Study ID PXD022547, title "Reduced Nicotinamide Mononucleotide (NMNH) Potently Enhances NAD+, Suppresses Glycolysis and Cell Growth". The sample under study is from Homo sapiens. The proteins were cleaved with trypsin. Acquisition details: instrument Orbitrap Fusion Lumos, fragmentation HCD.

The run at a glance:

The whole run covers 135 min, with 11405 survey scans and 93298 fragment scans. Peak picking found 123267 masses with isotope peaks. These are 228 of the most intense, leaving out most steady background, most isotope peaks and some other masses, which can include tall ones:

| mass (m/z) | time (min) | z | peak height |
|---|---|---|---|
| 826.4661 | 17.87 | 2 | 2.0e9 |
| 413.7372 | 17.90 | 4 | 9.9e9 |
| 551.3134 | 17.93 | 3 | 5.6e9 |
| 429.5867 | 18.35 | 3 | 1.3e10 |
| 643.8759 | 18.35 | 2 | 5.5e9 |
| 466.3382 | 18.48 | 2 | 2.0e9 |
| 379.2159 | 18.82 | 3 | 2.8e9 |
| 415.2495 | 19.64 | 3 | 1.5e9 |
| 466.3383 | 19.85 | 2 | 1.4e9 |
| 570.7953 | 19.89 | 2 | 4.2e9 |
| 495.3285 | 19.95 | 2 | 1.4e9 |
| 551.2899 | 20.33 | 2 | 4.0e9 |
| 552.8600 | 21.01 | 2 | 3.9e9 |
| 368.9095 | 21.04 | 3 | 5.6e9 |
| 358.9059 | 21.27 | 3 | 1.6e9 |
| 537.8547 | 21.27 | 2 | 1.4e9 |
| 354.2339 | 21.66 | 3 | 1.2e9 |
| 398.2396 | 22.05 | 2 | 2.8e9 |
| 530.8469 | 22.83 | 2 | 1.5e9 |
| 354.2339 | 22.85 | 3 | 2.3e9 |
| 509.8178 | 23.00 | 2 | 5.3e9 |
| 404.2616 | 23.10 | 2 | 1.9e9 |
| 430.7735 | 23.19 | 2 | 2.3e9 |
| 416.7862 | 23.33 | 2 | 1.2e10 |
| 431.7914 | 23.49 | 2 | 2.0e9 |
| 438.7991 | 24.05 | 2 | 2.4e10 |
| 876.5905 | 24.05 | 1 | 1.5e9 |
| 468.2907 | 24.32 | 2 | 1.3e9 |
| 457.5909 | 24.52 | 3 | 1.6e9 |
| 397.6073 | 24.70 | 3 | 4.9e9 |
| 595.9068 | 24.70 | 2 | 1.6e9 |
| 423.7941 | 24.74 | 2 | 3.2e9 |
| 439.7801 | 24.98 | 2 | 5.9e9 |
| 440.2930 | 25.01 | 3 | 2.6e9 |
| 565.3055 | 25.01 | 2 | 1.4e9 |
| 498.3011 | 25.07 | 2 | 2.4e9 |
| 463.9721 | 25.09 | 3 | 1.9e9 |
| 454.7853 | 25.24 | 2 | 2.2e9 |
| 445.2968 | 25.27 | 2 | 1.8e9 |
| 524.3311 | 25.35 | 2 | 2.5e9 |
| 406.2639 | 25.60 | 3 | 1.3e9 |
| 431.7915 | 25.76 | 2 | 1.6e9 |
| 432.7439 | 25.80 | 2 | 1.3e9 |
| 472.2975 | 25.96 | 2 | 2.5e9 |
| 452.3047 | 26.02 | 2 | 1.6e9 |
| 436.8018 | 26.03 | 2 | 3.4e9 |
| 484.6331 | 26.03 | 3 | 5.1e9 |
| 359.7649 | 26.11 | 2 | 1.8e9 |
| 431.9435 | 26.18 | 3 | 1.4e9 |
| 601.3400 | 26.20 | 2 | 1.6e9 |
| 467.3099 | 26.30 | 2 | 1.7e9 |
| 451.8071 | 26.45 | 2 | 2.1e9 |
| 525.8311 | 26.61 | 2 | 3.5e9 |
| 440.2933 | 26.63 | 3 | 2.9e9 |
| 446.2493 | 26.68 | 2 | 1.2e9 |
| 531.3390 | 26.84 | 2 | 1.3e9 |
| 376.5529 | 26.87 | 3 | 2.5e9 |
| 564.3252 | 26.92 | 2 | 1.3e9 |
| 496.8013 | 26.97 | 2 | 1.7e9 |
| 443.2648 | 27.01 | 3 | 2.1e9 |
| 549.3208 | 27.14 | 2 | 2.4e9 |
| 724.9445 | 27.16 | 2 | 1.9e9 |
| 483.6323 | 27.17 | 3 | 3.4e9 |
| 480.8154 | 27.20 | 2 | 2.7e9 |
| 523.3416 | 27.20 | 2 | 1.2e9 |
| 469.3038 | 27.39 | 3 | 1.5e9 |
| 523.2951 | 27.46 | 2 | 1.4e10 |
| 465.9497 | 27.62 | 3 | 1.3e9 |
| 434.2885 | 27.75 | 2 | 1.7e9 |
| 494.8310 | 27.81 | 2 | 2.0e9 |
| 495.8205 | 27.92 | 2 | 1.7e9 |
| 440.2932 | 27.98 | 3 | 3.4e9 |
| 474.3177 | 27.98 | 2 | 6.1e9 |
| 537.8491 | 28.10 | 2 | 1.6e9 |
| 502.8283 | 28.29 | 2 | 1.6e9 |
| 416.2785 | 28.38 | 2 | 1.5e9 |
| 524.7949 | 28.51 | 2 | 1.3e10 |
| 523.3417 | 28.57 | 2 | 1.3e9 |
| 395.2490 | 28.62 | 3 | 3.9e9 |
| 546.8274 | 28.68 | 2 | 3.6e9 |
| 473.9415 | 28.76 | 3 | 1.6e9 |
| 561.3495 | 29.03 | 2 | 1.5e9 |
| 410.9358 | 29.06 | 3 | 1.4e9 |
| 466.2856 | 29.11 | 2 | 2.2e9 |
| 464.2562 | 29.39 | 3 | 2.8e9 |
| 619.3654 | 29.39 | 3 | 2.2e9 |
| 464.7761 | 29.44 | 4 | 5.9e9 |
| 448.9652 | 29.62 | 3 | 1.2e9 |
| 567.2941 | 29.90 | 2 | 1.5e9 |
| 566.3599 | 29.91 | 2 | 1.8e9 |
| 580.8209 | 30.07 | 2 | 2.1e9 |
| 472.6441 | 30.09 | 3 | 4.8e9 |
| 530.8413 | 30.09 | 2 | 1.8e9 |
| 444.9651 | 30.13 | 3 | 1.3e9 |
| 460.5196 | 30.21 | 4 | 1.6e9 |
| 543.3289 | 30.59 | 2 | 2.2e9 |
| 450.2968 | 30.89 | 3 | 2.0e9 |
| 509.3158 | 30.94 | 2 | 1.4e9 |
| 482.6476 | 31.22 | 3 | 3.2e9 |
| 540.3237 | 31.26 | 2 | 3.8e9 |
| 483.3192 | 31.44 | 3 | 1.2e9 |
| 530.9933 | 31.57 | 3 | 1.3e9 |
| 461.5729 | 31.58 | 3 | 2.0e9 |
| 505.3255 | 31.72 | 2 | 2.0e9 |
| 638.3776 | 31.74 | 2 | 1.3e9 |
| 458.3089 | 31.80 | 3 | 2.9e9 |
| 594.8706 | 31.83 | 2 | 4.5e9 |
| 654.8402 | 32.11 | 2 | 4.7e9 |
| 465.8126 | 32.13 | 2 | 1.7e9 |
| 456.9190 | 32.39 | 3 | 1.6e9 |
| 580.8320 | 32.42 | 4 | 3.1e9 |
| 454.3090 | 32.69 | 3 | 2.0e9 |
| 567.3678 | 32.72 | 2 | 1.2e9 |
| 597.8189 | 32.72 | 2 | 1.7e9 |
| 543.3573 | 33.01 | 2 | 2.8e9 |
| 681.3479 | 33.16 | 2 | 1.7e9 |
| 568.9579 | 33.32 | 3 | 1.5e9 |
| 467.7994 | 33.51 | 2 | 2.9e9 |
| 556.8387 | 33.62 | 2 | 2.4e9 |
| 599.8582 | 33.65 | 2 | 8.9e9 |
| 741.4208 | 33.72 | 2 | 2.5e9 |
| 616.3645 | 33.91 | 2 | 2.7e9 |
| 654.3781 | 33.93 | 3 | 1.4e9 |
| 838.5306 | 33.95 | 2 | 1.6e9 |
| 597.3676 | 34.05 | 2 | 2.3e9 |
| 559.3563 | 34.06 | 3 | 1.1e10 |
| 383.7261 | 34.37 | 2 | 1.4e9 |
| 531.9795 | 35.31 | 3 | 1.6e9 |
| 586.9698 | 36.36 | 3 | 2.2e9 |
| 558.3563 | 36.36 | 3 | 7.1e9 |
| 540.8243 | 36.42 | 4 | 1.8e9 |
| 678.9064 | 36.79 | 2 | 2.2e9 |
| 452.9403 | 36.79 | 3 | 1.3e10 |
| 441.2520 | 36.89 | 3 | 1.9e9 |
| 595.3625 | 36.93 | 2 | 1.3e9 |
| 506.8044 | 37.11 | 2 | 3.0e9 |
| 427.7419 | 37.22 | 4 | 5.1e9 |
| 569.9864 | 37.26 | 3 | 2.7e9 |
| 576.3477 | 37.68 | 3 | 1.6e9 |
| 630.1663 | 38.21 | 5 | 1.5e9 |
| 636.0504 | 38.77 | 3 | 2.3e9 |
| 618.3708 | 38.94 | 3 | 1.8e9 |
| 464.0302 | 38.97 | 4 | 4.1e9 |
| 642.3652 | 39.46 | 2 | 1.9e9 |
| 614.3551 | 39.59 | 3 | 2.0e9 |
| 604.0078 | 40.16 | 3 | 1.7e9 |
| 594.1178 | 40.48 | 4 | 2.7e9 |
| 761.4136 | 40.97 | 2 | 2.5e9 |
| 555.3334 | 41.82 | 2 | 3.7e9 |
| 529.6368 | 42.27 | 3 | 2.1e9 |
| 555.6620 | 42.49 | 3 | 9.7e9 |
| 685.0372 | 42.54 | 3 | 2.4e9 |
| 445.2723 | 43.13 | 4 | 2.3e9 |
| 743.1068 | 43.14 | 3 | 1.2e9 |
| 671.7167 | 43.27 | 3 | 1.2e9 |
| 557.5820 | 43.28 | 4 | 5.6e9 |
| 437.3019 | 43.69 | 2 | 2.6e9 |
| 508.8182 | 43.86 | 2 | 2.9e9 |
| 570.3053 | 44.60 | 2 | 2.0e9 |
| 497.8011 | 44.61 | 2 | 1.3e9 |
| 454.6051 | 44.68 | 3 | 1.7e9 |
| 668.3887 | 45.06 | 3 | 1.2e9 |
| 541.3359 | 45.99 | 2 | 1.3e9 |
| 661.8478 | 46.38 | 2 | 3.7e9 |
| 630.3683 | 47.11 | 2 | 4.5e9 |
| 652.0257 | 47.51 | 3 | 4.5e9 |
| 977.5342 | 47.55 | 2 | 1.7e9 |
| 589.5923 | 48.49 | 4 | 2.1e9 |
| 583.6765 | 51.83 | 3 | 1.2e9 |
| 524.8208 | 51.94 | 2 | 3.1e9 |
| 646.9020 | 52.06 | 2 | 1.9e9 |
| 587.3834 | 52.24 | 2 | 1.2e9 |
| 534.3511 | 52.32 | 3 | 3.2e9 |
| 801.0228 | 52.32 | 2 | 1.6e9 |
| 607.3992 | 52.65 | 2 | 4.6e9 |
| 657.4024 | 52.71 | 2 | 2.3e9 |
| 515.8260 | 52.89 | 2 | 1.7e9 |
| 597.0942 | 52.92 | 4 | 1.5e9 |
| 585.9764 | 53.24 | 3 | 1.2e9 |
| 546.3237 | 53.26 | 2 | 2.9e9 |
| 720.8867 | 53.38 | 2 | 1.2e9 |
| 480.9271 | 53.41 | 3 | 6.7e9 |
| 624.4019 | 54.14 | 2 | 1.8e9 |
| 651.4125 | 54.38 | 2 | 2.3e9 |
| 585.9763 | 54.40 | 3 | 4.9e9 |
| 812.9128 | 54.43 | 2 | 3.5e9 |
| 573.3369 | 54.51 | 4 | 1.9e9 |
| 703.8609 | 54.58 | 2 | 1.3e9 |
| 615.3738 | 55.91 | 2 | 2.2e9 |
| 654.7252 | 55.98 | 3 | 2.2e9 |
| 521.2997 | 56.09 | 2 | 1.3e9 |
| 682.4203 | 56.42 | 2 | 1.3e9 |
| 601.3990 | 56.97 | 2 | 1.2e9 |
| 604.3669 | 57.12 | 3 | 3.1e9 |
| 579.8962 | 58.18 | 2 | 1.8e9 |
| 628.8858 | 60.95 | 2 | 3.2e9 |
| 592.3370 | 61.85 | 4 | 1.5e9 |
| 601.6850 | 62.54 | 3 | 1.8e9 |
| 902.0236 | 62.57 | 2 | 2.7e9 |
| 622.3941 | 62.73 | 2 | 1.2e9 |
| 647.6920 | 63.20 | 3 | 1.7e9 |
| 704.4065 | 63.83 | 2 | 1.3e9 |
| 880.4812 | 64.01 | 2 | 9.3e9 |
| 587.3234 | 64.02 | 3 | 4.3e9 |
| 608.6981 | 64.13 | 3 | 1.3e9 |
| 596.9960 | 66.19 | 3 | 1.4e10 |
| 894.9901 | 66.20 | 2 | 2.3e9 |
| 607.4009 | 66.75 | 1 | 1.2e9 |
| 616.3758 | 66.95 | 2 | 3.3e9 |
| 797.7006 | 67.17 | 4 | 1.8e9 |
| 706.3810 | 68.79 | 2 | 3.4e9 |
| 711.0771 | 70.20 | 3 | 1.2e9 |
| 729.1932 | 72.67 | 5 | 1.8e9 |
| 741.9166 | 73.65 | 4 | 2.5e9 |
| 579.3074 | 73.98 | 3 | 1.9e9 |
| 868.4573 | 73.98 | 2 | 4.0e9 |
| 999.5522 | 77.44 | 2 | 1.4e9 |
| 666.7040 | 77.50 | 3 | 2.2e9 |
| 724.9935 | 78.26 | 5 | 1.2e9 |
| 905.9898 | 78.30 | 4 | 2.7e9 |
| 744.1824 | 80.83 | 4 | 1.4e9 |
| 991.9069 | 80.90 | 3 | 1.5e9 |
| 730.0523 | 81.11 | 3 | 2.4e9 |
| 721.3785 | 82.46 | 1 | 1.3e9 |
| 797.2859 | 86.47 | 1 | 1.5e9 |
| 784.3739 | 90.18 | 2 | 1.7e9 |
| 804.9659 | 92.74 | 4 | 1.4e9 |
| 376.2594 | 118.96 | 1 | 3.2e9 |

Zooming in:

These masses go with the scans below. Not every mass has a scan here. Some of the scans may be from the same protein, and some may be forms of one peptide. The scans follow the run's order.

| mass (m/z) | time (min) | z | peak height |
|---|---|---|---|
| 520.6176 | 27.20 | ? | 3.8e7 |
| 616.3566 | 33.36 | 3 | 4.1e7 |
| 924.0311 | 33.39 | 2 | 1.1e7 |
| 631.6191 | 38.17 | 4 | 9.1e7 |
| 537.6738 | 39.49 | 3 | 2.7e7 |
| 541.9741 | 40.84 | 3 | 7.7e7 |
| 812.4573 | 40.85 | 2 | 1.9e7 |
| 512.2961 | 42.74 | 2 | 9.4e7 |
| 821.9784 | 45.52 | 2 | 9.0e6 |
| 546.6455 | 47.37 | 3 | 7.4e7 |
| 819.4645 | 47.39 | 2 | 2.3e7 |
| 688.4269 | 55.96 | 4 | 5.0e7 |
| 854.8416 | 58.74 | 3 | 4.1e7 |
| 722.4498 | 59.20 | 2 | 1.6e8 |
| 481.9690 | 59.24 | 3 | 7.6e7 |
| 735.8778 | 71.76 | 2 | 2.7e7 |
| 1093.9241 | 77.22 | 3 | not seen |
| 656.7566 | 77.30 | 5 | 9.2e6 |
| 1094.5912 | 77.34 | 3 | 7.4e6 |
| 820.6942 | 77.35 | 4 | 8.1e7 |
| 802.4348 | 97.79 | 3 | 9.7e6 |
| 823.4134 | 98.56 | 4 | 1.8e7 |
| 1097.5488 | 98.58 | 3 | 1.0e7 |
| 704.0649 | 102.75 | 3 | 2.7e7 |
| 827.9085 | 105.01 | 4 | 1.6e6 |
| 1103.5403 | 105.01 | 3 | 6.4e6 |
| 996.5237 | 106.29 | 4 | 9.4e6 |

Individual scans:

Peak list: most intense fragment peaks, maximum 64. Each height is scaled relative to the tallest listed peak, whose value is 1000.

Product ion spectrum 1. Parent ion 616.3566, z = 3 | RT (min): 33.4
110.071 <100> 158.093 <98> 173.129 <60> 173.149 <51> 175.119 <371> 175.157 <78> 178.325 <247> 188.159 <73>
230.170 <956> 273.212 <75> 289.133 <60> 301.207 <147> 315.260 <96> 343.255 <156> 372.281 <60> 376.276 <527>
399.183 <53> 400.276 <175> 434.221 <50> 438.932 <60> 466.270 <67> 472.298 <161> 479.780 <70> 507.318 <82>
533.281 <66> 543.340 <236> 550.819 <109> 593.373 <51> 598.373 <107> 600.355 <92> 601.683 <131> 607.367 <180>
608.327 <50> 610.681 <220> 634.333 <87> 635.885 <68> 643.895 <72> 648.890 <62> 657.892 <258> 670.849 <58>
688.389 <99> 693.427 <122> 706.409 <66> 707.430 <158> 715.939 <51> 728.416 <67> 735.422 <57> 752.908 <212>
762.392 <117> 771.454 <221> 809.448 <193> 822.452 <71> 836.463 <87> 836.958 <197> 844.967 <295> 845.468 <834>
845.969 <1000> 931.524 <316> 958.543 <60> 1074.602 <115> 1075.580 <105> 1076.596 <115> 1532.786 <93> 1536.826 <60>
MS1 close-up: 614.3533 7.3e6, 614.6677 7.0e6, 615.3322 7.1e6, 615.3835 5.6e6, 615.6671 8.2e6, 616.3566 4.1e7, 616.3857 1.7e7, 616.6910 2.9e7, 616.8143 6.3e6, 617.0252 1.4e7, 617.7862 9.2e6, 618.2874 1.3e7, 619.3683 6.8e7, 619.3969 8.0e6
Rank 1: [TMT6plex]-LEQQK[TMT6plex]QTVQMR 0.99
Source protein: Hepatocyte growth factor-regulated tyrosine kinase substrate (HGS, O14964)
Labelled peaks: 230.170 is cleaved tag, 175.119 is y1, 657.892 is b7 2+, 543.340 is b5 2+, 771.454 is b9 2+, 610.681 is prec-NH3 3+, 752.908 is y10 2+, 607.367 is b6 2+, 472.298 is b2, 707.430 is b8 2+, 343.255 is b1, 762.392 is y6, 688.389 is y9 2+, 158.093 is y1-NH3, 315.260 is a1, 600.355 is b3, 634.333 is y5, 728.416 is b4, 533.281 is y4, 648.890 is b7-H2O 2+, 289.133 is y2-NH3, 434.221 is y3

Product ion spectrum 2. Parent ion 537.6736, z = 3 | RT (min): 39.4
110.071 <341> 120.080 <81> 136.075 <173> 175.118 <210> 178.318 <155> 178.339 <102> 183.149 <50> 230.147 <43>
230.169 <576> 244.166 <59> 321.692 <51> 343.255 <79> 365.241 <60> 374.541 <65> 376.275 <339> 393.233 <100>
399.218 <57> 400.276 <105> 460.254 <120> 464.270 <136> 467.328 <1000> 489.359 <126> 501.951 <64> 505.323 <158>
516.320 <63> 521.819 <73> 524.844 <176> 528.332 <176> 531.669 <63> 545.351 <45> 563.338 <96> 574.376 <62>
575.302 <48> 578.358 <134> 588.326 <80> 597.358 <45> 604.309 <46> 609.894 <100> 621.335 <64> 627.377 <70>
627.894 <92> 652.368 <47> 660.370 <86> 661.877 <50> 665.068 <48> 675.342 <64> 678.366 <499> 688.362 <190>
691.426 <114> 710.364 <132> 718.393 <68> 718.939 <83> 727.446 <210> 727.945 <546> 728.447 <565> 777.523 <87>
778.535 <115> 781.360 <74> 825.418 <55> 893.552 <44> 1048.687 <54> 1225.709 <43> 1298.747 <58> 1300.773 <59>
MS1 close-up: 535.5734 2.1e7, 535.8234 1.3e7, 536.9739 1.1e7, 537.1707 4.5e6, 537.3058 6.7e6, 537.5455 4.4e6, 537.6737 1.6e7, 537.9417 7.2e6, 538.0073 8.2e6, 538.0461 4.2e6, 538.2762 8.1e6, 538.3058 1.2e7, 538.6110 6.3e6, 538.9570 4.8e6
Rank 1: [TMT6plex]-YAVN[Deamidated]SIK[TMT6plex]K[TMT6plex] 0.95
Source protein: Hepatocyte growth factor-regulated tyrosine kinase substrate (HGS, O14964)
Labelled peaks: 467.328 is y4 2+, 230.169 is cleaved tag, 678.366 is b4, 376.275 is y1, 524.844 is y5 2+, 136.075 is Imm-Y, 464.270 is b2, 393.233 is b1, 609.894 is y7 2+, 563.338 is b3, 531.669 is prec-H2O 3+, 574.376 is y6 2+, 365.241 is a1

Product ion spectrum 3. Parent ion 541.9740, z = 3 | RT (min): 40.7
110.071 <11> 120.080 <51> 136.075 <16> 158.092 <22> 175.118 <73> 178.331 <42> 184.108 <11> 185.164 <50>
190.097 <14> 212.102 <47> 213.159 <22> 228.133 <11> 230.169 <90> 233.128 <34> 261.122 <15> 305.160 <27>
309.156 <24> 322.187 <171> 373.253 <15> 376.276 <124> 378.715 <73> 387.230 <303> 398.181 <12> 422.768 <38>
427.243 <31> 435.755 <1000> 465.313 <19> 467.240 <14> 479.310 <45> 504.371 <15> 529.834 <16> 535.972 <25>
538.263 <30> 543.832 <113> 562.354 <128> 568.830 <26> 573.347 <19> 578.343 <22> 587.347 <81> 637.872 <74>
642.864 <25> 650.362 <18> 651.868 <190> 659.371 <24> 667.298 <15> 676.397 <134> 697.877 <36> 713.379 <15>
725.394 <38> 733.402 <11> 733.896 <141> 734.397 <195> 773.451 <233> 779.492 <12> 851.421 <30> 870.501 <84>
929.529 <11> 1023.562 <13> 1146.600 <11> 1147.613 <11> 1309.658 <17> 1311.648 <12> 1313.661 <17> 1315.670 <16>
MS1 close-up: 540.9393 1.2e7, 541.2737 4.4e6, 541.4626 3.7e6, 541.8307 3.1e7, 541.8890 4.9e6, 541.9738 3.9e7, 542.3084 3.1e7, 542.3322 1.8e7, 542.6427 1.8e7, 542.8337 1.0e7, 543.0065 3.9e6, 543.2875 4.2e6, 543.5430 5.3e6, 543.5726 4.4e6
Rank 1: [TMT6plex]-GK[TMT6plex]EALESEFR 0.99
Source protein: Exocyst complex component 7 (EXOC7, Q9UPT5)
Labelled peaks: 651.868 is b8 2+, 322.187 is y2, 543.832 is b6 2+, 230.169 is cleaved tag, 587.347 is b7 2+, 175.118 is y1, 120.080 is Imm-F, 479.310 is b5 2+, 422.768 is b4 2+, 538.263 is y4, 851.421 is y7, 305.160 is y2-NH3, 535.972 is prec-H2O 3+, 642.864 is b8-H2O 2+, 158.092 is y1-NH3, 578.343 is b7-H2O 2+, 667.298 is y5, 261.122 is y4-NH3 2+

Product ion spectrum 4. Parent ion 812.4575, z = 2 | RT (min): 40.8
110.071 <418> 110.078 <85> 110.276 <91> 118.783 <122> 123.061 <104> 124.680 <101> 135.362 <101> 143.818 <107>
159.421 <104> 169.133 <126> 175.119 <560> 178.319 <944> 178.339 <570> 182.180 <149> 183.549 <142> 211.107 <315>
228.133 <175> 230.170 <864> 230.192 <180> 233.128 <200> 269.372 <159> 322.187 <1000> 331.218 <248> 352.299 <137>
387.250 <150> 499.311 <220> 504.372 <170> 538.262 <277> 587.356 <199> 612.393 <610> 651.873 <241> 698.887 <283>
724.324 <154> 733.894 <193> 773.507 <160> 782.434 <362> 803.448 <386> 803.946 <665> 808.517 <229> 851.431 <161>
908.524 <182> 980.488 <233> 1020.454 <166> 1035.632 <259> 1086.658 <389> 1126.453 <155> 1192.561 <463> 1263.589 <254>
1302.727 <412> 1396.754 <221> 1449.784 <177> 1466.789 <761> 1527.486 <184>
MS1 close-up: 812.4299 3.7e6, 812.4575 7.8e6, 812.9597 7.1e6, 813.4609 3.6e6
Same neutral mass as scan 3, in a different charge state and at about the same time. Recurring here: that scan's b7 2+, b8 2+, y1, y2, y4 and y7.
Rank 1: [TMT6plex]-GK[TMT6plex]EALESEFR 0.95
Source protein: Exocyst complex component 7 (EXOC7, Q9UPT5)
Labelled peaks: 322.187 is y2, 230.170 is cleaved tag, 803.946 is prec-NH3 2+, 175.119 is y1, 1302.727 is b8, 1086.658 is b6, 803.448 is prec-H2O 2+, 538.262 is y4, 651.873 is b8 2+, 587.356 is b7 2+, 1449.784 is b9, 851.431 is y7, 773.507 is b3

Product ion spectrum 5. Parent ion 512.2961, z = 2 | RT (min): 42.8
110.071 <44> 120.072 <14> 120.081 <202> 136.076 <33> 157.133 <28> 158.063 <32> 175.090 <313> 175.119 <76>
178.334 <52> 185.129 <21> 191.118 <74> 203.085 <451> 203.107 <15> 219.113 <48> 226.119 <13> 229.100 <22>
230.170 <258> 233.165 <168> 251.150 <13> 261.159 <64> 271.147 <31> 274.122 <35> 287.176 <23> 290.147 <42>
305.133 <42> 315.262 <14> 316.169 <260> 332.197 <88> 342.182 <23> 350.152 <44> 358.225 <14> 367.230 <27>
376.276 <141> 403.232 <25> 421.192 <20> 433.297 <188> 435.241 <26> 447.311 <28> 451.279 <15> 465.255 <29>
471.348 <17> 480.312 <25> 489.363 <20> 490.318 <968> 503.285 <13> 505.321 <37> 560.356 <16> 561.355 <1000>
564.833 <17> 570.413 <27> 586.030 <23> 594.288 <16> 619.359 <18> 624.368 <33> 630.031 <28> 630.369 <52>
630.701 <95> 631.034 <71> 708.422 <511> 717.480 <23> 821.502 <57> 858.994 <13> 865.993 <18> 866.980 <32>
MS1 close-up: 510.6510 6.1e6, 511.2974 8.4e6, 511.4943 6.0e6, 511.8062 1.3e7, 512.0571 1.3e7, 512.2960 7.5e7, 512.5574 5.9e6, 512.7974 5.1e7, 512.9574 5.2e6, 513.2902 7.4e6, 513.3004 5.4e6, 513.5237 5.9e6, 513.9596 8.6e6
Rank 1: MALFAGGK[TMT6plex] 0.99
Source protein: Transmembrane emp24 domain-containing protein 4 (TMED4, Q7Z7H5)
Labelled peaks: 561.355 is y4, 490.318 is y3, 708.422 is y5, 203.085 is b2, 175.090 is a2, 316.169 is b3, 230.170 is cleaved tag, 120.081 is Imm-F, 433.297 is y2, 233.165 is internal-LF-CO, 376.276 is y1, 332.197 is internal-ALF, 191.118 is internal-FA-CO, 261.159 is internal-LF, 821.502 is y6, 219.113 is internal-FA, 157.133 is internal-AL-CO, 403.232 is internal-ALFA, 185.129 is internal-AL

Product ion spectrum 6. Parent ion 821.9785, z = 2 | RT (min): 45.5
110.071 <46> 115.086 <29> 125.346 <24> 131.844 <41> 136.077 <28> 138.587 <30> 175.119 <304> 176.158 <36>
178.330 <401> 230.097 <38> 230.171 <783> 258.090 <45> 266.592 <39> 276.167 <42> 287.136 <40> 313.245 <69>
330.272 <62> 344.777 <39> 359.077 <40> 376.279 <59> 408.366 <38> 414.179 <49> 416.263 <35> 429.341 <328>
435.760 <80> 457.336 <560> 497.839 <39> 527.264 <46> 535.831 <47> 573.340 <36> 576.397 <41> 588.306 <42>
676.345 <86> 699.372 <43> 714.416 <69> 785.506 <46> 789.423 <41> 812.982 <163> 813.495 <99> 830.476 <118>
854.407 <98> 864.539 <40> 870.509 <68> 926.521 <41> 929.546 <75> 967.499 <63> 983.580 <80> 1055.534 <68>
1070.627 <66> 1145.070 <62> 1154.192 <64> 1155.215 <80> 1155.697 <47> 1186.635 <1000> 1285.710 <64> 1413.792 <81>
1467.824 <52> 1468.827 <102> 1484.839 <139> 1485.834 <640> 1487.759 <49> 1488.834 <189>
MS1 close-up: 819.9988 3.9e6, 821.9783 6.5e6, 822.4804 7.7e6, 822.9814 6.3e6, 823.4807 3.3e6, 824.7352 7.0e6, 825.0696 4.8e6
Rank 1: K[TMT6plex]VPC[Carbamidomethyl]VGLSIGVER 0.75; else [TMT6plex]-KVPC[Carbamidomethyl]VGLSIGVER 0.10; else other 0.15
Source protein: Histidine--tRNA ligase, cytoplasmic (HARS1, P12081) (or a close relative)
Labelled peaks for the first candidate: 1186.635 is y11, 230.171 is cleaved tag, 457.336 is b2, 429.341 is a2, 175.119 is y1, 812.982 is prec-H2O 2+, 830.476 is y8, 1468.827 is b12, 813.495 is b5, 435.760 is b6 2+, 983.580 is b7, 929.546 is y9, 714.416 is b4, 870.509 is b6, 1070.627 is b8, 1285.710 is y12, 330.272 is a1, 414.179 is internal-PC[Carbamidomethyl]VG, 527.264 is internal-PC[Carbamidomethyl]VGL, 258.090 is internal-PC[Carbamidomethyl], 287.136 is y2-NH3, 230.097 is internal-PC[Carbamidomethyl]-CO, 573.340 is y5

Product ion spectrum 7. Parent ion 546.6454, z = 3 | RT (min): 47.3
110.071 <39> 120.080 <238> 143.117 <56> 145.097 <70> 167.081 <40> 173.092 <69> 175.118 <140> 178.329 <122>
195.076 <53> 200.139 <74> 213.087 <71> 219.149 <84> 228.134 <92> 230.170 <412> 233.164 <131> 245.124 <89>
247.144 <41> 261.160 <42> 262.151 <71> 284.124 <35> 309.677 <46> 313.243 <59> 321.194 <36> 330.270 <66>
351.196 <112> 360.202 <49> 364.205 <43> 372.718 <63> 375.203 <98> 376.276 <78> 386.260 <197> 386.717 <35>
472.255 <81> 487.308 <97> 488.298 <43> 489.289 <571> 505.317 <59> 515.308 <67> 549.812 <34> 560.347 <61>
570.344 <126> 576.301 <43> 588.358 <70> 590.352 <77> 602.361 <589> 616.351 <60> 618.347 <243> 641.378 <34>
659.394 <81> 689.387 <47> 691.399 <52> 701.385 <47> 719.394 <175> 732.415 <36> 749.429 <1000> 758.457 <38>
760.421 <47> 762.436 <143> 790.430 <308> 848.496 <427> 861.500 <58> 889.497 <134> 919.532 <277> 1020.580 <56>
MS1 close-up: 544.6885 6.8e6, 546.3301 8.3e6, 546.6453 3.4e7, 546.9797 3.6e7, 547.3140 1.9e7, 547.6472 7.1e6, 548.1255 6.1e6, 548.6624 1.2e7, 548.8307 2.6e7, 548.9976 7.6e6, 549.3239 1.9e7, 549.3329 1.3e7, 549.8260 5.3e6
Rank 1: MK[TMT6plex]ETAVFINISR 0.99
Source protein: Glyoxylate reductase/hydroxypyruvate reductase (GRHPR, Q9UBQ7)
Labelled peaks: 749.429 is y6, 602.361 is y5, 848.496 is y7, 230.170 is cleaved tag, 790.430 is b5, 919.532 is y8, 618.347 is b3, 120.080 is Imm-F, 719.394 is b4, 762.436 is a5, 175.118 is y1, 889.497 is b6, 233.164 is internal-FI-CO, 570.344 is internal-K[TMT6plex]ET-H2O, 351.196 is b4-H2O 2+, 375.203 is internal-FIN, 487.308 is internal-K[TMT6plex]E, 228.134 is internal-IN, 245.124 is y2-NH3, 219.149 is internal-VF-CO, 472.255 is y4-NH3, 659.394 is internal-K[TMT6plex]ETA, 590.352 is a3, 200.139 is internal-IN-CO, 262.151 is y2, 145.097 is internal-TA-CO, 588.358 is internal-K[TMT6plex]ET, 173.092 is internal-TA, 861.500 is a6, 1020.580 is y9, 691.399 is a4, 360.202 is b4 2+, 701.385 is b4-H2O, 309.677 is b3 2+, 261.160 is internal-FI, 247.144 is internal-VF, 732.415 is b11 2+, 386.717 is b5-H2O 2+

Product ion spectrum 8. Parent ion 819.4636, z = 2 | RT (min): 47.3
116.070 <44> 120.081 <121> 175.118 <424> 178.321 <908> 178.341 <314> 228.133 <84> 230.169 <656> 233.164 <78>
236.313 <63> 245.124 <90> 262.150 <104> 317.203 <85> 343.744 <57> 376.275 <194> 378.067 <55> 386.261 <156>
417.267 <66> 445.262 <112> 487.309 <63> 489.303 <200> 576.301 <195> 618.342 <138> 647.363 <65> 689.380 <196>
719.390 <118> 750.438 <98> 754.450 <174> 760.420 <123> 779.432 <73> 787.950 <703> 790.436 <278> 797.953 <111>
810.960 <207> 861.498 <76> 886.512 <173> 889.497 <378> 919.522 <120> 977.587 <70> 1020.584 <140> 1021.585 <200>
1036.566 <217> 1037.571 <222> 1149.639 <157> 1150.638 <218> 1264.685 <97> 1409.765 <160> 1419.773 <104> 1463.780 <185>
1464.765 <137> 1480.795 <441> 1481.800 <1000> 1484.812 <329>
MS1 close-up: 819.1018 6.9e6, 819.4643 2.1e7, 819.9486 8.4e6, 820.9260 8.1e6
The same neutral mass as scan 7, at another charge and at about the same time. The peaks in common include that scan's b3, b4, b5, b6, y1, y2, y8 and y9.
Rank 1: MK[TMT6plex]ETAVFINISR 0.99
Source protein: Glyoxylate reductase/hydroxypyruvate reductase (GRHPR, Q9UBQ7)
Labelled peaks: 230.169 is cleaved tag, 175.118 is y1, 889.497 is b6, 790.436 is b5, 1037.571 is b7 iso1, 1150.638 is b8 iso1, 1036.566 is b7, 810.960 is prec-NH3 2+, 489.303 is b2, 1149.639 is b8, 1020.584 is y9, 618.342 is b3, 120.081 is Imm-F, 919.522 is y8, 719.390 is b4, 445.262 is b6 2+, 262.150 is y2, 245.124 is y2-NH3, 861.498 is a6

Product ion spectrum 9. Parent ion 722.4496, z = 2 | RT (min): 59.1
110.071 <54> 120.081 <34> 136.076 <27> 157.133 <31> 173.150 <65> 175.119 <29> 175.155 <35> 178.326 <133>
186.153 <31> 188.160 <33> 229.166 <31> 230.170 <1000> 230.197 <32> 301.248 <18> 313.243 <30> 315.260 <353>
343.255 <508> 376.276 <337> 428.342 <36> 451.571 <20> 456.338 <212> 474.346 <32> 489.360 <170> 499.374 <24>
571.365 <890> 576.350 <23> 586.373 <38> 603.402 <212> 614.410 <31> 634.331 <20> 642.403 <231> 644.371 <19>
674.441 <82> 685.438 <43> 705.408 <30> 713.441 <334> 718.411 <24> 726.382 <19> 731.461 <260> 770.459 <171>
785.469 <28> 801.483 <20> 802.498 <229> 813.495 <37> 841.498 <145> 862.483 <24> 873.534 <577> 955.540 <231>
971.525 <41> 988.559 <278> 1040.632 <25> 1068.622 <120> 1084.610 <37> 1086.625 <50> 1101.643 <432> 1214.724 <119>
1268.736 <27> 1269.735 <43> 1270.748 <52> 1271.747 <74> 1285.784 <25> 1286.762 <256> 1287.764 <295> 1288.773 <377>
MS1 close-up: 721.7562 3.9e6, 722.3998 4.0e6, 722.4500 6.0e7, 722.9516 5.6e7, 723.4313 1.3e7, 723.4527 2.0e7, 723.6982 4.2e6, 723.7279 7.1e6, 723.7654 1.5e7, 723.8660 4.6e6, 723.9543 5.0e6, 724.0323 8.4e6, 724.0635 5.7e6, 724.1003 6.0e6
Rank 1: [TMT6plex]-ILDAAGANLK[TMT6plex] 0.99
Source protein: Glyoxylate reductase/hydroxypyruvate reductase (GRHPR, Q9UBQ7)
Labelled peaks: 230.170 is cleaved tag, 571.365 is b3, 873.534 is y7, 343.255 is b1, 1101.643 is y9, 315.260 is a1, 376.276 is y1, 713.441 is b5, 988.559 is y8, 731.461 is y5, 642.403 is b4, 955.540 is b8, 802.498 is y6, 456.338 is b2, 603.402 is y3, 770.459 is b6, 489.360 is y2, 841.498 is b7, 1068.622 is b9, 674.441 is y4, 586.373 is y3-NH3, 1084.610 is y9-NH3, 428.342 is a2, 614.410 is a4, 785.469 is y6-NH3, 1040.632 is a9

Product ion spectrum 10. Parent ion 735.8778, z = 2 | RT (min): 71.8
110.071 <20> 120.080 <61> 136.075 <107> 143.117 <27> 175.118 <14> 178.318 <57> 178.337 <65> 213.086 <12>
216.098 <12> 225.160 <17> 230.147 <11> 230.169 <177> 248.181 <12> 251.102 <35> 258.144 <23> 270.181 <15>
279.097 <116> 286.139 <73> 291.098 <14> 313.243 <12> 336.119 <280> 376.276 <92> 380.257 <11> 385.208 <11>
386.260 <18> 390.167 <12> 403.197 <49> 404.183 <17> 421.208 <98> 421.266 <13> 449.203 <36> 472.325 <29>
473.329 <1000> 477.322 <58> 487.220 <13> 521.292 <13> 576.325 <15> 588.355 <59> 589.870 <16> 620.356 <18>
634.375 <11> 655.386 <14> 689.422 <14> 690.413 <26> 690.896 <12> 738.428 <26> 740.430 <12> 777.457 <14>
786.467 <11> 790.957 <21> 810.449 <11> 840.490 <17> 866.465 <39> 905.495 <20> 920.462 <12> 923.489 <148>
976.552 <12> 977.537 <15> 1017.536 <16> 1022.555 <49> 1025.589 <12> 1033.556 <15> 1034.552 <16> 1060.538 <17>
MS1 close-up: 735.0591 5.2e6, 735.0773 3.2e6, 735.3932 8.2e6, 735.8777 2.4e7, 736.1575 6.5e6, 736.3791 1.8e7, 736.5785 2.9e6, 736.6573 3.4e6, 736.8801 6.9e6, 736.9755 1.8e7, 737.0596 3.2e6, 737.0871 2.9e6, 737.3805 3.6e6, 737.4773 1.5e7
Rank 1: YDGLVGMFDPK[TMT6plex] 0.99
Source protein: Histidine--tRNA ligase, cytoplasmic (HARS1, P12081) (or a close relative)
Labelled peaks: 473.329 is y2, 336.119 is b3, 230.169 is cleaved tag, 923.489 is y6, 279.097 is b2, 136.075 is Imm-Y, 421.208 is a4, 376.276 is y1, 286.139 is internal-DGL, 120.080 is Imm-F, 588.355 is y3, 1022.555 is y7, 866.465 is y5, 449.203 is b4, 251.102 is a2, 270.181 is internal-GLV, 213.086 is internal-DP, 385.208 is internal-DGLV

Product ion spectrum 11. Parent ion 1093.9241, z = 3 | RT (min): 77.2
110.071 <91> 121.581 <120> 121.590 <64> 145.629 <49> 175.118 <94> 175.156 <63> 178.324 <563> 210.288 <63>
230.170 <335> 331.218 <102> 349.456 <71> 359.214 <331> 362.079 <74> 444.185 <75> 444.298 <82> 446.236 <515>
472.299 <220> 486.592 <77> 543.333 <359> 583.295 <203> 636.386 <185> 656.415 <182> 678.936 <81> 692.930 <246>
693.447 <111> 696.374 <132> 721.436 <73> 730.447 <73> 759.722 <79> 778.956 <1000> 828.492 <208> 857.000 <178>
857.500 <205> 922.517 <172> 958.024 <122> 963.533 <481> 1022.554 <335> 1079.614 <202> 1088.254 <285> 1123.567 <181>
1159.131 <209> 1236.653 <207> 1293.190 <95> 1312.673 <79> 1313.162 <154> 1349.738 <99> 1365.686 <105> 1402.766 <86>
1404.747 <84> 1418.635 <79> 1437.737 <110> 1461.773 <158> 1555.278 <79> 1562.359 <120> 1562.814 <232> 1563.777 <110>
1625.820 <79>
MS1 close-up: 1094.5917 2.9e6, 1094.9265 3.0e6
Rank 1: [TMT6plex]-ELALGSNK[TMT6plex]LGDVGMAELC[Carbamidomethyl]PGLLHPSSR 0.99
Source protein: Ribonuclease inhibitor (RNH1, P13489)
Labelled peaks: 778.956 is b11 2+, 446.236 is y4, 963.533 is y9, 543.333 is b3, 230.170 is cleaved tag, 1022.554 is b16 2+, 359.214 is b1, 1088.254 is prec-NH3 3+, 692.930 is b9 2+, 472.299 is b2, 1159.131 is b18 2+, 828.492 is b12 2+, 1236.653 is y11, 857.500 is b13 2+ iso1, 583.295 is y5, 636.386 is b8 2+, 656.415 is b4, 1123.567 is y10, 857.000 is b13 2+, 922.517 is b14 2+, 696.374 is y6, 958.024 is b15 2+, 1365.686 is y12, 331.218 is a1, 175.118 is y1, 110.071 is Imm-H, 1404.747 is y25 2+, 444.298 is a2, 1312.673 is y23 2+, 721.436 is b10 2+

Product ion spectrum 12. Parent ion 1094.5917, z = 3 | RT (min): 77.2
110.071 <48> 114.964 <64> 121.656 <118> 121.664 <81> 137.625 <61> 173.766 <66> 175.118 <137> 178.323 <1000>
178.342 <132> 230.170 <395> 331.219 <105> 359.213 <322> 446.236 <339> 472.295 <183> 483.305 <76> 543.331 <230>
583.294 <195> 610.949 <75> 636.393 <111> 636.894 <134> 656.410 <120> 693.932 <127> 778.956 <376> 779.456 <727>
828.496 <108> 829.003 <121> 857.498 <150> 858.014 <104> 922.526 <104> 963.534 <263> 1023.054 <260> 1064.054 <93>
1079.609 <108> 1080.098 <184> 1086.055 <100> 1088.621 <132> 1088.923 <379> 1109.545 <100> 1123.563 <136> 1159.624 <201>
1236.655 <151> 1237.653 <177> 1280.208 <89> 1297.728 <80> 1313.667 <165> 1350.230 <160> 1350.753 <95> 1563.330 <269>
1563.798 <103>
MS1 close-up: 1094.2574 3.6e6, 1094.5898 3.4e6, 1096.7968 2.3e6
Rank 1: [TMT6plex]-ELALGSNK[TMT6plex]LGDVGMAELC[Carbamidomethyl]PGLLHPSSR with an M+2 precursor 0.99
Source protein: Ribonuclease inhibitor (RNH1, P13489)
Labelled peaks: 779.456 is b11 2+ iso1, 230.170 is cleaved tag, 778.956 is b11 2+, 446.236 is y4, 359.213 is b1, 963.534 is y9, 543.331 is b3, 583.294 is y5, 472.295 is b2, 1237.653 is y11 iso1, 1236.655 is y11, 175.118 is y1, 1123.563 is y10, 636.894 is b8 2+ iso1, 829.003 is b12 2+ iso1, 656.410 is b4, 636.393 is b8 2+, 828.496 is b12 2+, 331.219 is a1, 922.526 is b14 2+, 110.071 is Imm-H

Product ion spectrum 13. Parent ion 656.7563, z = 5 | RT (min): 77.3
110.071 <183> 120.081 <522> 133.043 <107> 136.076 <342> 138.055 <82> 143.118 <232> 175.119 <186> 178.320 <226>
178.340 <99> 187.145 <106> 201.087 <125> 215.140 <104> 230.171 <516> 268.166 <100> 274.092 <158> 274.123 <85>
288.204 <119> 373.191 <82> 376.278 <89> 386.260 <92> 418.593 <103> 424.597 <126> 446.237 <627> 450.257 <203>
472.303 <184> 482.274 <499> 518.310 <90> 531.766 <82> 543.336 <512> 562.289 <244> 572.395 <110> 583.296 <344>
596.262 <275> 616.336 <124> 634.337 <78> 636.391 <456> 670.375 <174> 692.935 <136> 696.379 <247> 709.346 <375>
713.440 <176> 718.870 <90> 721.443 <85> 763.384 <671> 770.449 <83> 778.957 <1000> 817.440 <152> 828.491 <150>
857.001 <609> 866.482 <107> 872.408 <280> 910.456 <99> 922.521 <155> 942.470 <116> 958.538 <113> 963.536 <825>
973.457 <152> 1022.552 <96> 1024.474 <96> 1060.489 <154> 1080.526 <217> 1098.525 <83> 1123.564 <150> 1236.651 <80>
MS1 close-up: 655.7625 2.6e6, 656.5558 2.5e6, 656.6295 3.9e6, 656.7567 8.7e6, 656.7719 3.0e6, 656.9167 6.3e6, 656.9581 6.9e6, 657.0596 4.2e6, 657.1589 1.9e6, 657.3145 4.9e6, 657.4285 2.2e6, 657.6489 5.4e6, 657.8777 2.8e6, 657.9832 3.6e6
The same neutral mass as scan 11, in a different charge state and at about the same time. Recurring here: that scan's b16 2+, y1, y4, y5, y6, y9, y10 and y11.
Rank 1: [TMT6plex]-ELALGSNK[TMT6plex]LGDVGMAELC[Carbamidomethyl]PGLLHPSSR 0.99
Source protein: Ribonuclease inhibitor (RNH1, P13489)
Labelled peaks: 778.957 is b11 2+, 963.536 is y9, 446.237 is y4, 857.001 is b13 2+, 230.171 is cleaved tag, 543.336 is b3, 482.274 is y9 2+, 636.391 is b8 2+, 583.296 is y5, 696.379 is y6, 562.289 is y10 2+, 175.119 is y1, 472.303 is b2, 110.071 is Imm-H, 713.440 is b5, 922.521 is b14 2+, 828.491 is b12 2+, 1123.564 is y10, 692.935 is b9 2+, 201.087 is internal-AE, 133.043 is Imm-C(cam), 866.482 is y8, 268.166 is internal-PGL, 1022.552 is b16 2+, 518.310 is internal-PGLLH, 718.870 is y13 2+, 274.123 is internal-LC[Carbamidomethyl], 721.443 is b10 2+, 770.449 is b11-NH3 2+, 1236.651 is y11

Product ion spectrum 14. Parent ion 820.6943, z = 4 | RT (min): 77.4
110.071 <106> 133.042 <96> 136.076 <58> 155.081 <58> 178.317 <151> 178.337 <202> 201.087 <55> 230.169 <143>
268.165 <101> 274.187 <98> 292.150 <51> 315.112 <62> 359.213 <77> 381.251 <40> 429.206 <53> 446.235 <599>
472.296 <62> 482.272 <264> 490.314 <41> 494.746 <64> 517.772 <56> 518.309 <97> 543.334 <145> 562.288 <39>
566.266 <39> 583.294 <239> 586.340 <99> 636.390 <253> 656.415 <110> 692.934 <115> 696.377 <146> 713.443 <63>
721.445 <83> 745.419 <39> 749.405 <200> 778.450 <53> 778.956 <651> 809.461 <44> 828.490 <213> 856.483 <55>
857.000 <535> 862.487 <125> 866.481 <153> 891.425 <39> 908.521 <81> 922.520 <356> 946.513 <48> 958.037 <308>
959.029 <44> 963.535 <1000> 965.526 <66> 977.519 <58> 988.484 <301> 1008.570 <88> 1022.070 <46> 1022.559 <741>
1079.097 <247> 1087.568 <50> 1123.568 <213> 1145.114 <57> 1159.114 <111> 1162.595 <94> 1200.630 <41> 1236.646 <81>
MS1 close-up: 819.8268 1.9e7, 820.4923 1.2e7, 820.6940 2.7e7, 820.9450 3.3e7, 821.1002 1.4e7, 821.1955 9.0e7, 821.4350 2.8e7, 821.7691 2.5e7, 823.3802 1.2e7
The same neutral mass as scan 11, at another charge and at about the same time. Shared peaks include that scan's b16 2+, b18 2+, y4, y5, y6, y9, y10 and y11.
Rank 1: [TMT6plex]-ELALGSNK[TMT6plex]LGDVGMAELC[Carbamidomethyl]PGLLHPSSR 0.99
Source protein: Ribonuclease inhibitor (RNH1, P13489)
Labelled peaks: 963.535 is y9, 1022.559 is b16 2+, 778.956 is b11 2+, 446.235 is y4, 857.000 is b13 2+, 922.520 is b14 2+, 958.037 is b15 2+, 482.272 is y9 2+, 636.390 is b8 2+, 1079.097 is b17 2+, 583.294 is y5, 828.490 is b12 2+, 1123.568 is y10, 866.481 is y8, 696.377 is y6, 543.334 is b3, 230.169 is cleaved tag, 692.934 is b9 2+, 1159.114 is b18 2+, 656.415 is b4, 110.071 is Imm-H, 268.165 is internal-PGL, 518.309 is internal-PGLLH, 133.042 is Imm-C(cam), 721.445 is b10 2+, 1236.646 is y11, 359.213 is b1, 713.443 is b5, 472.296 is b2, 315.112 is internal-C[Carbamidomethyl]PG, 155.081 is internal-PG, 201.087 is internal-AE, 429.206 is y4-NH3, 292.150 is y5 2+, 946.513 is y9-NH3, 809.461 is y7, 381.251 is internal-PGLL, 566.266 is y5-NH3, 562.288 is y10 2+
Probable co-eluting peptide: [TMT6plex]-GEVAYIDGQVLVPPGYGQDVR (3+), giving 274.187 is y2, 586.340 is b4, 749.405 is b5, 862.487 is b6, 891.425 is y8, 977.519 is b7, 988.484 is y9, 1162.595 is b9, 1200.630 is y11

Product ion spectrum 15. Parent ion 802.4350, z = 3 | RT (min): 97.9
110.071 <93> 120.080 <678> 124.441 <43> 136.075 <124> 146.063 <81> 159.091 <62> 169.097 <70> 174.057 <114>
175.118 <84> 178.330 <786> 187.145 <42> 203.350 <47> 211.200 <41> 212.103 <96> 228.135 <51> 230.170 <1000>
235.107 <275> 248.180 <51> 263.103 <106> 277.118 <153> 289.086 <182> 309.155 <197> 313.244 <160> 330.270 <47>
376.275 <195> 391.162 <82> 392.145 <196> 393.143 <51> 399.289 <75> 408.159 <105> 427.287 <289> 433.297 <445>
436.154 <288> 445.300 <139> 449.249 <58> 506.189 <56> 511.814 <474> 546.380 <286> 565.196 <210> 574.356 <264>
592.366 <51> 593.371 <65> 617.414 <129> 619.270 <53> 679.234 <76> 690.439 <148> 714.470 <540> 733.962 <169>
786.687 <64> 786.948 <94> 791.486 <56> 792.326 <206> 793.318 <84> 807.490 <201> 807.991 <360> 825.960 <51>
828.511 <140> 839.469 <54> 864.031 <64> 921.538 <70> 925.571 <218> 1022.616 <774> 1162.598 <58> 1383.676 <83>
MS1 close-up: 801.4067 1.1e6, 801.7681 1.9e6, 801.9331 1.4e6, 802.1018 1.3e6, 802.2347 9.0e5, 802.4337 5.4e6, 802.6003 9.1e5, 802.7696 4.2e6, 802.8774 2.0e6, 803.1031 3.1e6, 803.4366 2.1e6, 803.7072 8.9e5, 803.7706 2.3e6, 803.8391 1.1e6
Rank 1: [Acetyl]-MDFENLFSK[TMT6plex]PPNPALGK[TMT6plex] 0.99
Source protein: Zinc finger CCCH domain-containing protein 8 (ZC3H8, Q8N5P1)
Labelled peaks: 230.170 is cleaved tag, 1022.616 is y8, 120.080 is Imm-F, 714.470 is y5, 511.814 is y8 2+, 433.297 is y2, 807.991 is y11 2+ iso1, 436.154 is b3, 546.380 is y3, 235.107 is internal-FS, 574.356 is internal-FSK[TMT6plex]-H2O, 925.571 is y7, 565.196 is b4, 792.326 is b6, 807.490 is y11 2+, 309.155 is internal-PPN, 392.145 is internal-DFE, 376.275 is y1, 289.086 is b2, 733.962 is y10 2+, 277.118 is internal-FE, 690.439 is y9 2+, 828.511 is y6, 617.414 is y4, 174.057 is b1, 263.103 is internal-DF, 408.159 is a3, 212.103 is internal-PN, 1383.676 is b9, 391.162 is internal-FEN, 146.063 is a1, 679.234 is b5, 169.097 is internal-PA, 864.031 is y12 2+, 506.189 is internal-DFEN, 228.135 is internal-NL, 592.366 is internal-FSK[TMT6plex]

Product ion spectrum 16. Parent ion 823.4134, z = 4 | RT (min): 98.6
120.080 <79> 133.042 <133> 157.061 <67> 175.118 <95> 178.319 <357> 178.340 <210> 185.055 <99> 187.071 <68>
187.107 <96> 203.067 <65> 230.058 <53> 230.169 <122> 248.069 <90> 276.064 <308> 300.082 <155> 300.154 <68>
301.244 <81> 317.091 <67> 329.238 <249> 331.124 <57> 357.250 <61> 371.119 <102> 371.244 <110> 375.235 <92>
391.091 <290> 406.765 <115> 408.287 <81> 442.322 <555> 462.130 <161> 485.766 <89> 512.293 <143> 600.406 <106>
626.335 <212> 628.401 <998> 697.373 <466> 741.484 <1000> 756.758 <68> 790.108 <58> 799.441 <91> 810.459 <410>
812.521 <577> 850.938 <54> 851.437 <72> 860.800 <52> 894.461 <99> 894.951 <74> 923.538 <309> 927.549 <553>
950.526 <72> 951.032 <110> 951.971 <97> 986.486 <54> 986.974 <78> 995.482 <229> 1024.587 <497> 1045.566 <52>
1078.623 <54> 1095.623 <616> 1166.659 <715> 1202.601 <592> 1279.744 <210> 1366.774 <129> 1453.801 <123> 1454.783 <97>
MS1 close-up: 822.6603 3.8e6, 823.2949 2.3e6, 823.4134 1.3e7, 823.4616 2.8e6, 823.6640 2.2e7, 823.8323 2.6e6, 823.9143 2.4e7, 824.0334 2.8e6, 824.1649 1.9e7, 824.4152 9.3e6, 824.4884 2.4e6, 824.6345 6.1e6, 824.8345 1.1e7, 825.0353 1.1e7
Rank 1: [TMT6plex]-VLWLADC[Carbamidomethyl]DVSDSSC[Carbamidomethyl]SSLAATLLANHSLR 0.99
Source protein: Ribonuclease inhibitor (RNH1, P13489)
Labelled peaks: 741.484 is b4, 628.401 is b3, 1166.659 is y11, 1095.623 is y10, 1202.601 is b8, 812.521 is b5, 442.322 is b2, 927.549 is b6, 1024.587 is y9, 697.373 is y6, 810.459 is y7, 923.538 is y8, 276.064 is internal-DC[Carbamidomethyl], 391.091 is internal-DC[Carbamidomethyl]D, 329.238 is b1, 995.482 is y19 2+, 626.335 is y5, 1279.744 is y12, 462.130 is internal-ADC[Carbamidomethyl]D, 512.293 is y4, 133.042 is Imm-C(cam), 1366.774 is y13, 1453.801 is y14, 230.169 is cleaved tag, 600.406 is a3, 185.055 is internal-SD-H2O, 894.461 is y17 2+, 951.971 is y18 2+, 187.107 is internal-VS, 175.118 is y1, 375.235 is y3, 248.069 is internal-SC[Carbamidomethyl], 301.244 is a1, 986.974 is y19-NH3 2+, 851.437 is y16 2+ iso1, 187.071 is internal-AD, 300.154 is internal-LAD, 203.067 is internal-SD, 850.938 is y16 2+, 986.486 is y19-H2O 2+, 230.058 is internal-SC[Carbamidomethyl]-H2O

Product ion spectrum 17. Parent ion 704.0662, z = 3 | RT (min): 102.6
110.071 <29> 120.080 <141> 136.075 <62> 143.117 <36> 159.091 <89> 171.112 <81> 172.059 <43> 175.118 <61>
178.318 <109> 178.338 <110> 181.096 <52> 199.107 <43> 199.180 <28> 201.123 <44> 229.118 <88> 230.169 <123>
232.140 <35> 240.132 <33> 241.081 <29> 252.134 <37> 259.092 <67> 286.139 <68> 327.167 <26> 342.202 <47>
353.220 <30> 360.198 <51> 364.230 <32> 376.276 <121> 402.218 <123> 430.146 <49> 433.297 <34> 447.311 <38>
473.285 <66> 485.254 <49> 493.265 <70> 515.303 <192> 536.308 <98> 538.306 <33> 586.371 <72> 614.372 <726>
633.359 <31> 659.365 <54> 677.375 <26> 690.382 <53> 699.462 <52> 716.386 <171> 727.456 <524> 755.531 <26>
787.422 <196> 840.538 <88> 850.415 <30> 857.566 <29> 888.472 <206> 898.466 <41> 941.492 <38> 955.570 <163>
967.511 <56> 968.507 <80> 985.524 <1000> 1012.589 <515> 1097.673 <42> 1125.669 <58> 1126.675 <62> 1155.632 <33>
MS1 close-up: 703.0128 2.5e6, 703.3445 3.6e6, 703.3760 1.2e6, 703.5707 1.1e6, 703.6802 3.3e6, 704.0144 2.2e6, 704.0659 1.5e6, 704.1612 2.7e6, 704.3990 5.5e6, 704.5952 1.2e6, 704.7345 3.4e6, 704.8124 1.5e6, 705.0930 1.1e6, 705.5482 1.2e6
Rank 1: [TMT6plex]-GDLVILDGIPTAGWLQGR 0.99
Source protein: Dynamin-binding protein (DNMBP, Q6XZF7)
Labelled peaks: 985.524 is y9, 614.372 is b4, 727.456 is b5, 1012.589 is b8, 888.472 is y8, 787.422 is y7, 515.303 is b3, 716.386 is y6, 955.570 is b7, 230.169 is cleaved tag, 402.218 is b2, 159.091 is Imm-W, 840.538 is b6, 229.118 is internal-DL, 171.112 is internal-GI, 968.507 is y9-NH3, 493.265 is y9 2+, 286.139 is internal-LDG, 473.285 is y4, 1126.675 is b9 iso1, 175.118 is y1, 1125.669 is b9, 967.511 is y9-H2O, 659.365 is y5, 699.462 is a5, 181.096 is internal-PT-H2O, 360.198 is y3, 485.254 is internal-GWLQ, 342.202 is internal-ILD, 201.123 is internal-DL-CO, 199.107 is internal-PT, 1097.673 is a9, 143.117 is internal-GI-CO, 232.140 is y2, 1155.632 is y11, 327.167 is internal-PTAG

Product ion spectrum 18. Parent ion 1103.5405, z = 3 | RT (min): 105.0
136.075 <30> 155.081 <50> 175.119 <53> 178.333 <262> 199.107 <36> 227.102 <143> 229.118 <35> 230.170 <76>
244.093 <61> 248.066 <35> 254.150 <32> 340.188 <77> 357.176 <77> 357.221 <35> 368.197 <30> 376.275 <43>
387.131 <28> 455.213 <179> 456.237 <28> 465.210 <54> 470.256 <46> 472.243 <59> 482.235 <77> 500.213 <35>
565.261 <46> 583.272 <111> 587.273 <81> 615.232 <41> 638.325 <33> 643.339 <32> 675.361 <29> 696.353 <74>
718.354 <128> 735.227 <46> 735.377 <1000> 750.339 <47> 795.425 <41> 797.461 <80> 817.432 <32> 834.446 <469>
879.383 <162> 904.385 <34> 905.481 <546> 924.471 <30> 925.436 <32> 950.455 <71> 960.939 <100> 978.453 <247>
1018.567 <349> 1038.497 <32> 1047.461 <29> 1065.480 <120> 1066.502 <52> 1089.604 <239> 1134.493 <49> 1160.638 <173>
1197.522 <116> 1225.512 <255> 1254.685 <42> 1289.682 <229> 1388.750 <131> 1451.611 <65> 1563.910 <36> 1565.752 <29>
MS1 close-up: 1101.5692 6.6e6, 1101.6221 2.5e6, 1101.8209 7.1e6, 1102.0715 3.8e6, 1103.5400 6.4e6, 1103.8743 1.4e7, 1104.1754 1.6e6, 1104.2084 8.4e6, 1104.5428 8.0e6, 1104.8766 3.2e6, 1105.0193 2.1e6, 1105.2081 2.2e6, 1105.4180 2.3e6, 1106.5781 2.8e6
Rank 1: SLRDDYEVSC[Carbamidomethyl]PELDQLVEAALAVPGVYGSR 0.99
Source protein: Galactokinase (GALK1, P51570)
Labelled peaks: 735.377 is y7, 905.481 is y9, 834.446 is y8, 1018.567 is y10, 1225.512 is b10, 978.453 is b8, 1089.604 is y11, 1289.682 is y13, 455.213 is internal-PELD, 1160.638 is y12, 879.383 is b7, 227.102 is internal-PE, 1388.750 is y14, 718.354 is y7-NH3, 1065.480 is b9, 1197.522 is a10, 583.272 is internal-PELDQ, 960.939 is b16 2+, 587.273 is b5, 357.176 is internal-LDQ, 340.188 is internal-PEL, 482.235 is y4, 696.353 is internal-PELDQL, 950.455 is a8, 1451.611 is b12, 244.093 is internal-DQ, 465.210 is y4-NH3, 175.119 is y1, 155.081 is internal-PG, 750.339 is b6, 470.256 is internal-LDQL, 199.107 is internal-PE-CO, 500.213 is internal-C[Carbamidomethyl]PEL, 357.221 is b3, 229.118 is internal-EV, 904.385 is b15 2+, 638.325 is y6, 254.150 is internal-VPG, 136.075 is Imm-Y, 387.131 is internal-C[Carbamidomethyl]PE

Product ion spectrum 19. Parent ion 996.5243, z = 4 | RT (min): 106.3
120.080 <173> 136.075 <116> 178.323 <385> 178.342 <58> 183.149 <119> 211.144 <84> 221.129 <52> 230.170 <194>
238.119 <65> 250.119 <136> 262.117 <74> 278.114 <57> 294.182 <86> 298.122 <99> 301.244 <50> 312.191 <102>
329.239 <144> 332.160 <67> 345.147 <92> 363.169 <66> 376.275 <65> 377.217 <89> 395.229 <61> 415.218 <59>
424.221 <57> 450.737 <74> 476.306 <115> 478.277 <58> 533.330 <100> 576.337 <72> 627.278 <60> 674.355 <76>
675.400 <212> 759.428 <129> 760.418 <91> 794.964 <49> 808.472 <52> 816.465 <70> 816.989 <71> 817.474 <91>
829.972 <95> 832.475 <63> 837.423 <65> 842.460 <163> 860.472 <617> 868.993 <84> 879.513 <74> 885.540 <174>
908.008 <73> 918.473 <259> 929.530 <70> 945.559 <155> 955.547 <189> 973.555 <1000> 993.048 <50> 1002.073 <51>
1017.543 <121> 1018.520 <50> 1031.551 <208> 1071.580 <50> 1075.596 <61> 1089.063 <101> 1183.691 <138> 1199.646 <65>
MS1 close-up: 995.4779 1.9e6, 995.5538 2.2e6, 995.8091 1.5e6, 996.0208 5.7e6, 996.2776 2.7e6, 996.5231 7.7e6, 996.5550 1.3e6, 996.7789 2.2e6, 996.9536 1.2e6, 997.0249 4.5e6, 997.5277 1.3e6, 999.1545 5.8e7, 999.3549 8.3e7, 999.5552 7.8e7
Rank 1: [TMT6plex]-SITNDSAVLSLFQSIN[Deamidated]GMHPQLLELLNQLDERR with an M+1 precursor 0.60; else other 0.40
Source protein: Hepatocyte growth factor-regulated tyrosine kinase substrate (HGS, O14964), if the peptide is right
Labelled peaks: 860.472 is y14-NH3 2+, 918.473 is b7, 1031.551 is y17 2+, 230.170 is cleaved tag, 120.080 is Imm-F, 1017.543 is b8, 1089.063 is y18 2+, 760.418 is b5, 868.993 is y14 2+, 363.169 is internal-FQS, 1199.646 is b10-H2O

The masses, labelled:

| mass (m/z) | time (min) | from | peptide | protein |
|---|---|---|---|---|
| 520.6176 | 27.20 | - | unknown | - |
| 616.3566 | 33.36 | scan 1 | [TMT6plex]-LEQQK[TMT6plex]QTVQMR | HGS |
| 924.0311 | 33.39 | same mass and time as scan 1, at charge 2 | [TMT6plex]-LEQQK[TMT6plex]QTVQMR | HGS |
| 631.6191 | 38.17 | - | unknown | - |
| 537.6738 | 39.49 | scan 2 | [TMT6plex]-YAVN[Deamidated]SIK[TMT6plex]K[TMT6plex] | HGS |
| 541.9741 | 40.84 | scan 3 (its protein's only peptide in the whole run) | [TMT6plex]-GK[TMT6plex]EALESEFR | EXOC7 (rests on one peptide) |
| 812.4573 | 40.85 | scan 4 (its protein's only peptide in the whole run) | [TMT6plex]-GK[TMT6plex]EALESEFR | EXOC7 (rests on one peptide) |
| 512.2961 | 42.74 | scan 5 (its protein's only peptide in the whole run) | MALFAGGK[TMT6plex] | TMED4 (rests on one peptide) |
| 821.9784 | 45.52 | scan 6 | K[TMT6plex]VPC[Carbamidomethyl]VGLSIGVER (site uncertain) | HARS1 (or a close relative) |
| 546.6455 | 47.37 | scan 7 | MK[TMT6plex]ETAVFINISR | GRHPR |
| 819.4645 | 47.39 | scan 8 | MK[TMT6plex]ETAVFINISR | GRHPR |
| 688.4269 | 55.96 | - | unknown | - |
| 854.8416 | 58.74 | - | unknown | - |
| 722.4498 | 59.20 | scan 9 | [TMT6plex]-ILDAAGANLK[TMT6plex] | GRHPR |
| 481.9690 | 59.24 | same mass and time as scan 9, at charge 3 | [TMT6plex]-ILDAAGANLK[TMT6plex] | GRHPR |
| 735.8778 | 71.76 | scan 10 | YDGLVGMFDPK[TMT6plex] | HARS1 (or a close relative) |
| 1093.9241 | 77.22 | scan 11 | [TMT6plex]-ELALGSNK[TMT6plex]LGDVGMAELC[Carbamidomethyl]PGLLHPSSR | RNH1 |
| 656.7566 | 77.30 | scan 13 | [TMT6plex]-ELALGSNK[TMT6plex]LGDVGMAELC[Carbamidomethyl]PGLLHPSSR | RNH1 |
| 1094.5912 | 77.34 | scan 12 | [TMT6plex]-ELALGSNK[TMT6plex]LGDVGMAELC[Carbamidomethyl]PGLLHPSSR with an M+2 precursor | RNH1 |
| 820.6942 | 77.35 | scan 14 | [TMT6plex]-ELALGSNK[TMT6plex]LGDVGMAELC[Carbamidomethyl]PGLLHPSSR | RNH1 |
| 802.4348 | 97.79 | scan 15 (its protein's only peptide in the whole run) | [Acetyl]-MDFENLFSK[TMT6plex]PPNPALGK[TMT6plex] | ZC3H8 (rests on one peptide) |
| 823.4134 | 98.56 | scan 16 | [TMT6plex]-VLWLADC[Carbamidomethyl]DVSDSSC[Carbamidomethyl]SSLAATLLANHSLR | RNH1 |
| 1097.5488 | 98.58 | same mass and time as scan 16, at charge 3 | [TMT6plex]-VLWLADC[Carbamidomethyl]DVSDSSC[Carbamidomethyl]SSLAATLLANHSLR | RNH1 |
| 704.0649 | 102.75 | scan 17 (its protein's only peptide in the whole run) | [TMT6plex]-GDLVILDGIPTAGWLQGR | DNMBP (rests on one peptide) |
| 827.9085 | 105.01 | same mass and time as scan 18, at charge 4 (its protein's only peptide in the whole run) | SLRDDYEVSC[Carbamidomethyl]PELDQLVEAALAVPGVYGSR | GALK1 (rests on one peptide) |
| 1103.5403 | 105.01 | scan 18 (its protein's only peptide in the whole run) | SLRDDYEVSC[Carbamidomethyl]PELDQLVEAALAVPGVYGSR | GALK1 (rests on one peptide) |
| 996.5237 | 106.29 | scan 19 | [TMT6plex]-SITNDSAVLSLFQSIN[Deamidated]GMHPQLLELLNQLDERR with an M+1 precursor (uncertain) | HGS, if the peptide is right |

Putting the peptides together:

- Scans 1 and 2: 2 peptides of Hepatocyte growth factor-regulated tyrosine kinase substrate (HGS, O14964). These scans cover residues 44-51 and 547-557 of its 777 residues. Scan 19 may belong here too.
- Scans 6 and 10: 2 peptides of Histidine--tRNA ligase, cytoplasmic (HARS1, P12081). These scans cover residues 363-373 and 376-388 of its 509 residues. Each could also come from a close relative.
- Scans 7, 8 and 9: 2 peptides of Glyoxylate reductase/hydroxypyruvate reductase (GRHPR, Q9UBQ7). These scans cover residues 67-76 and 234-245 of its 328 residues.
- Scans 11, 12, 13, 14 and 16: 2 peptides of Ribonuclease inhibitor (RNH1, P13489). These scans cover residues 231-257 and 374-401 of its 461 residues.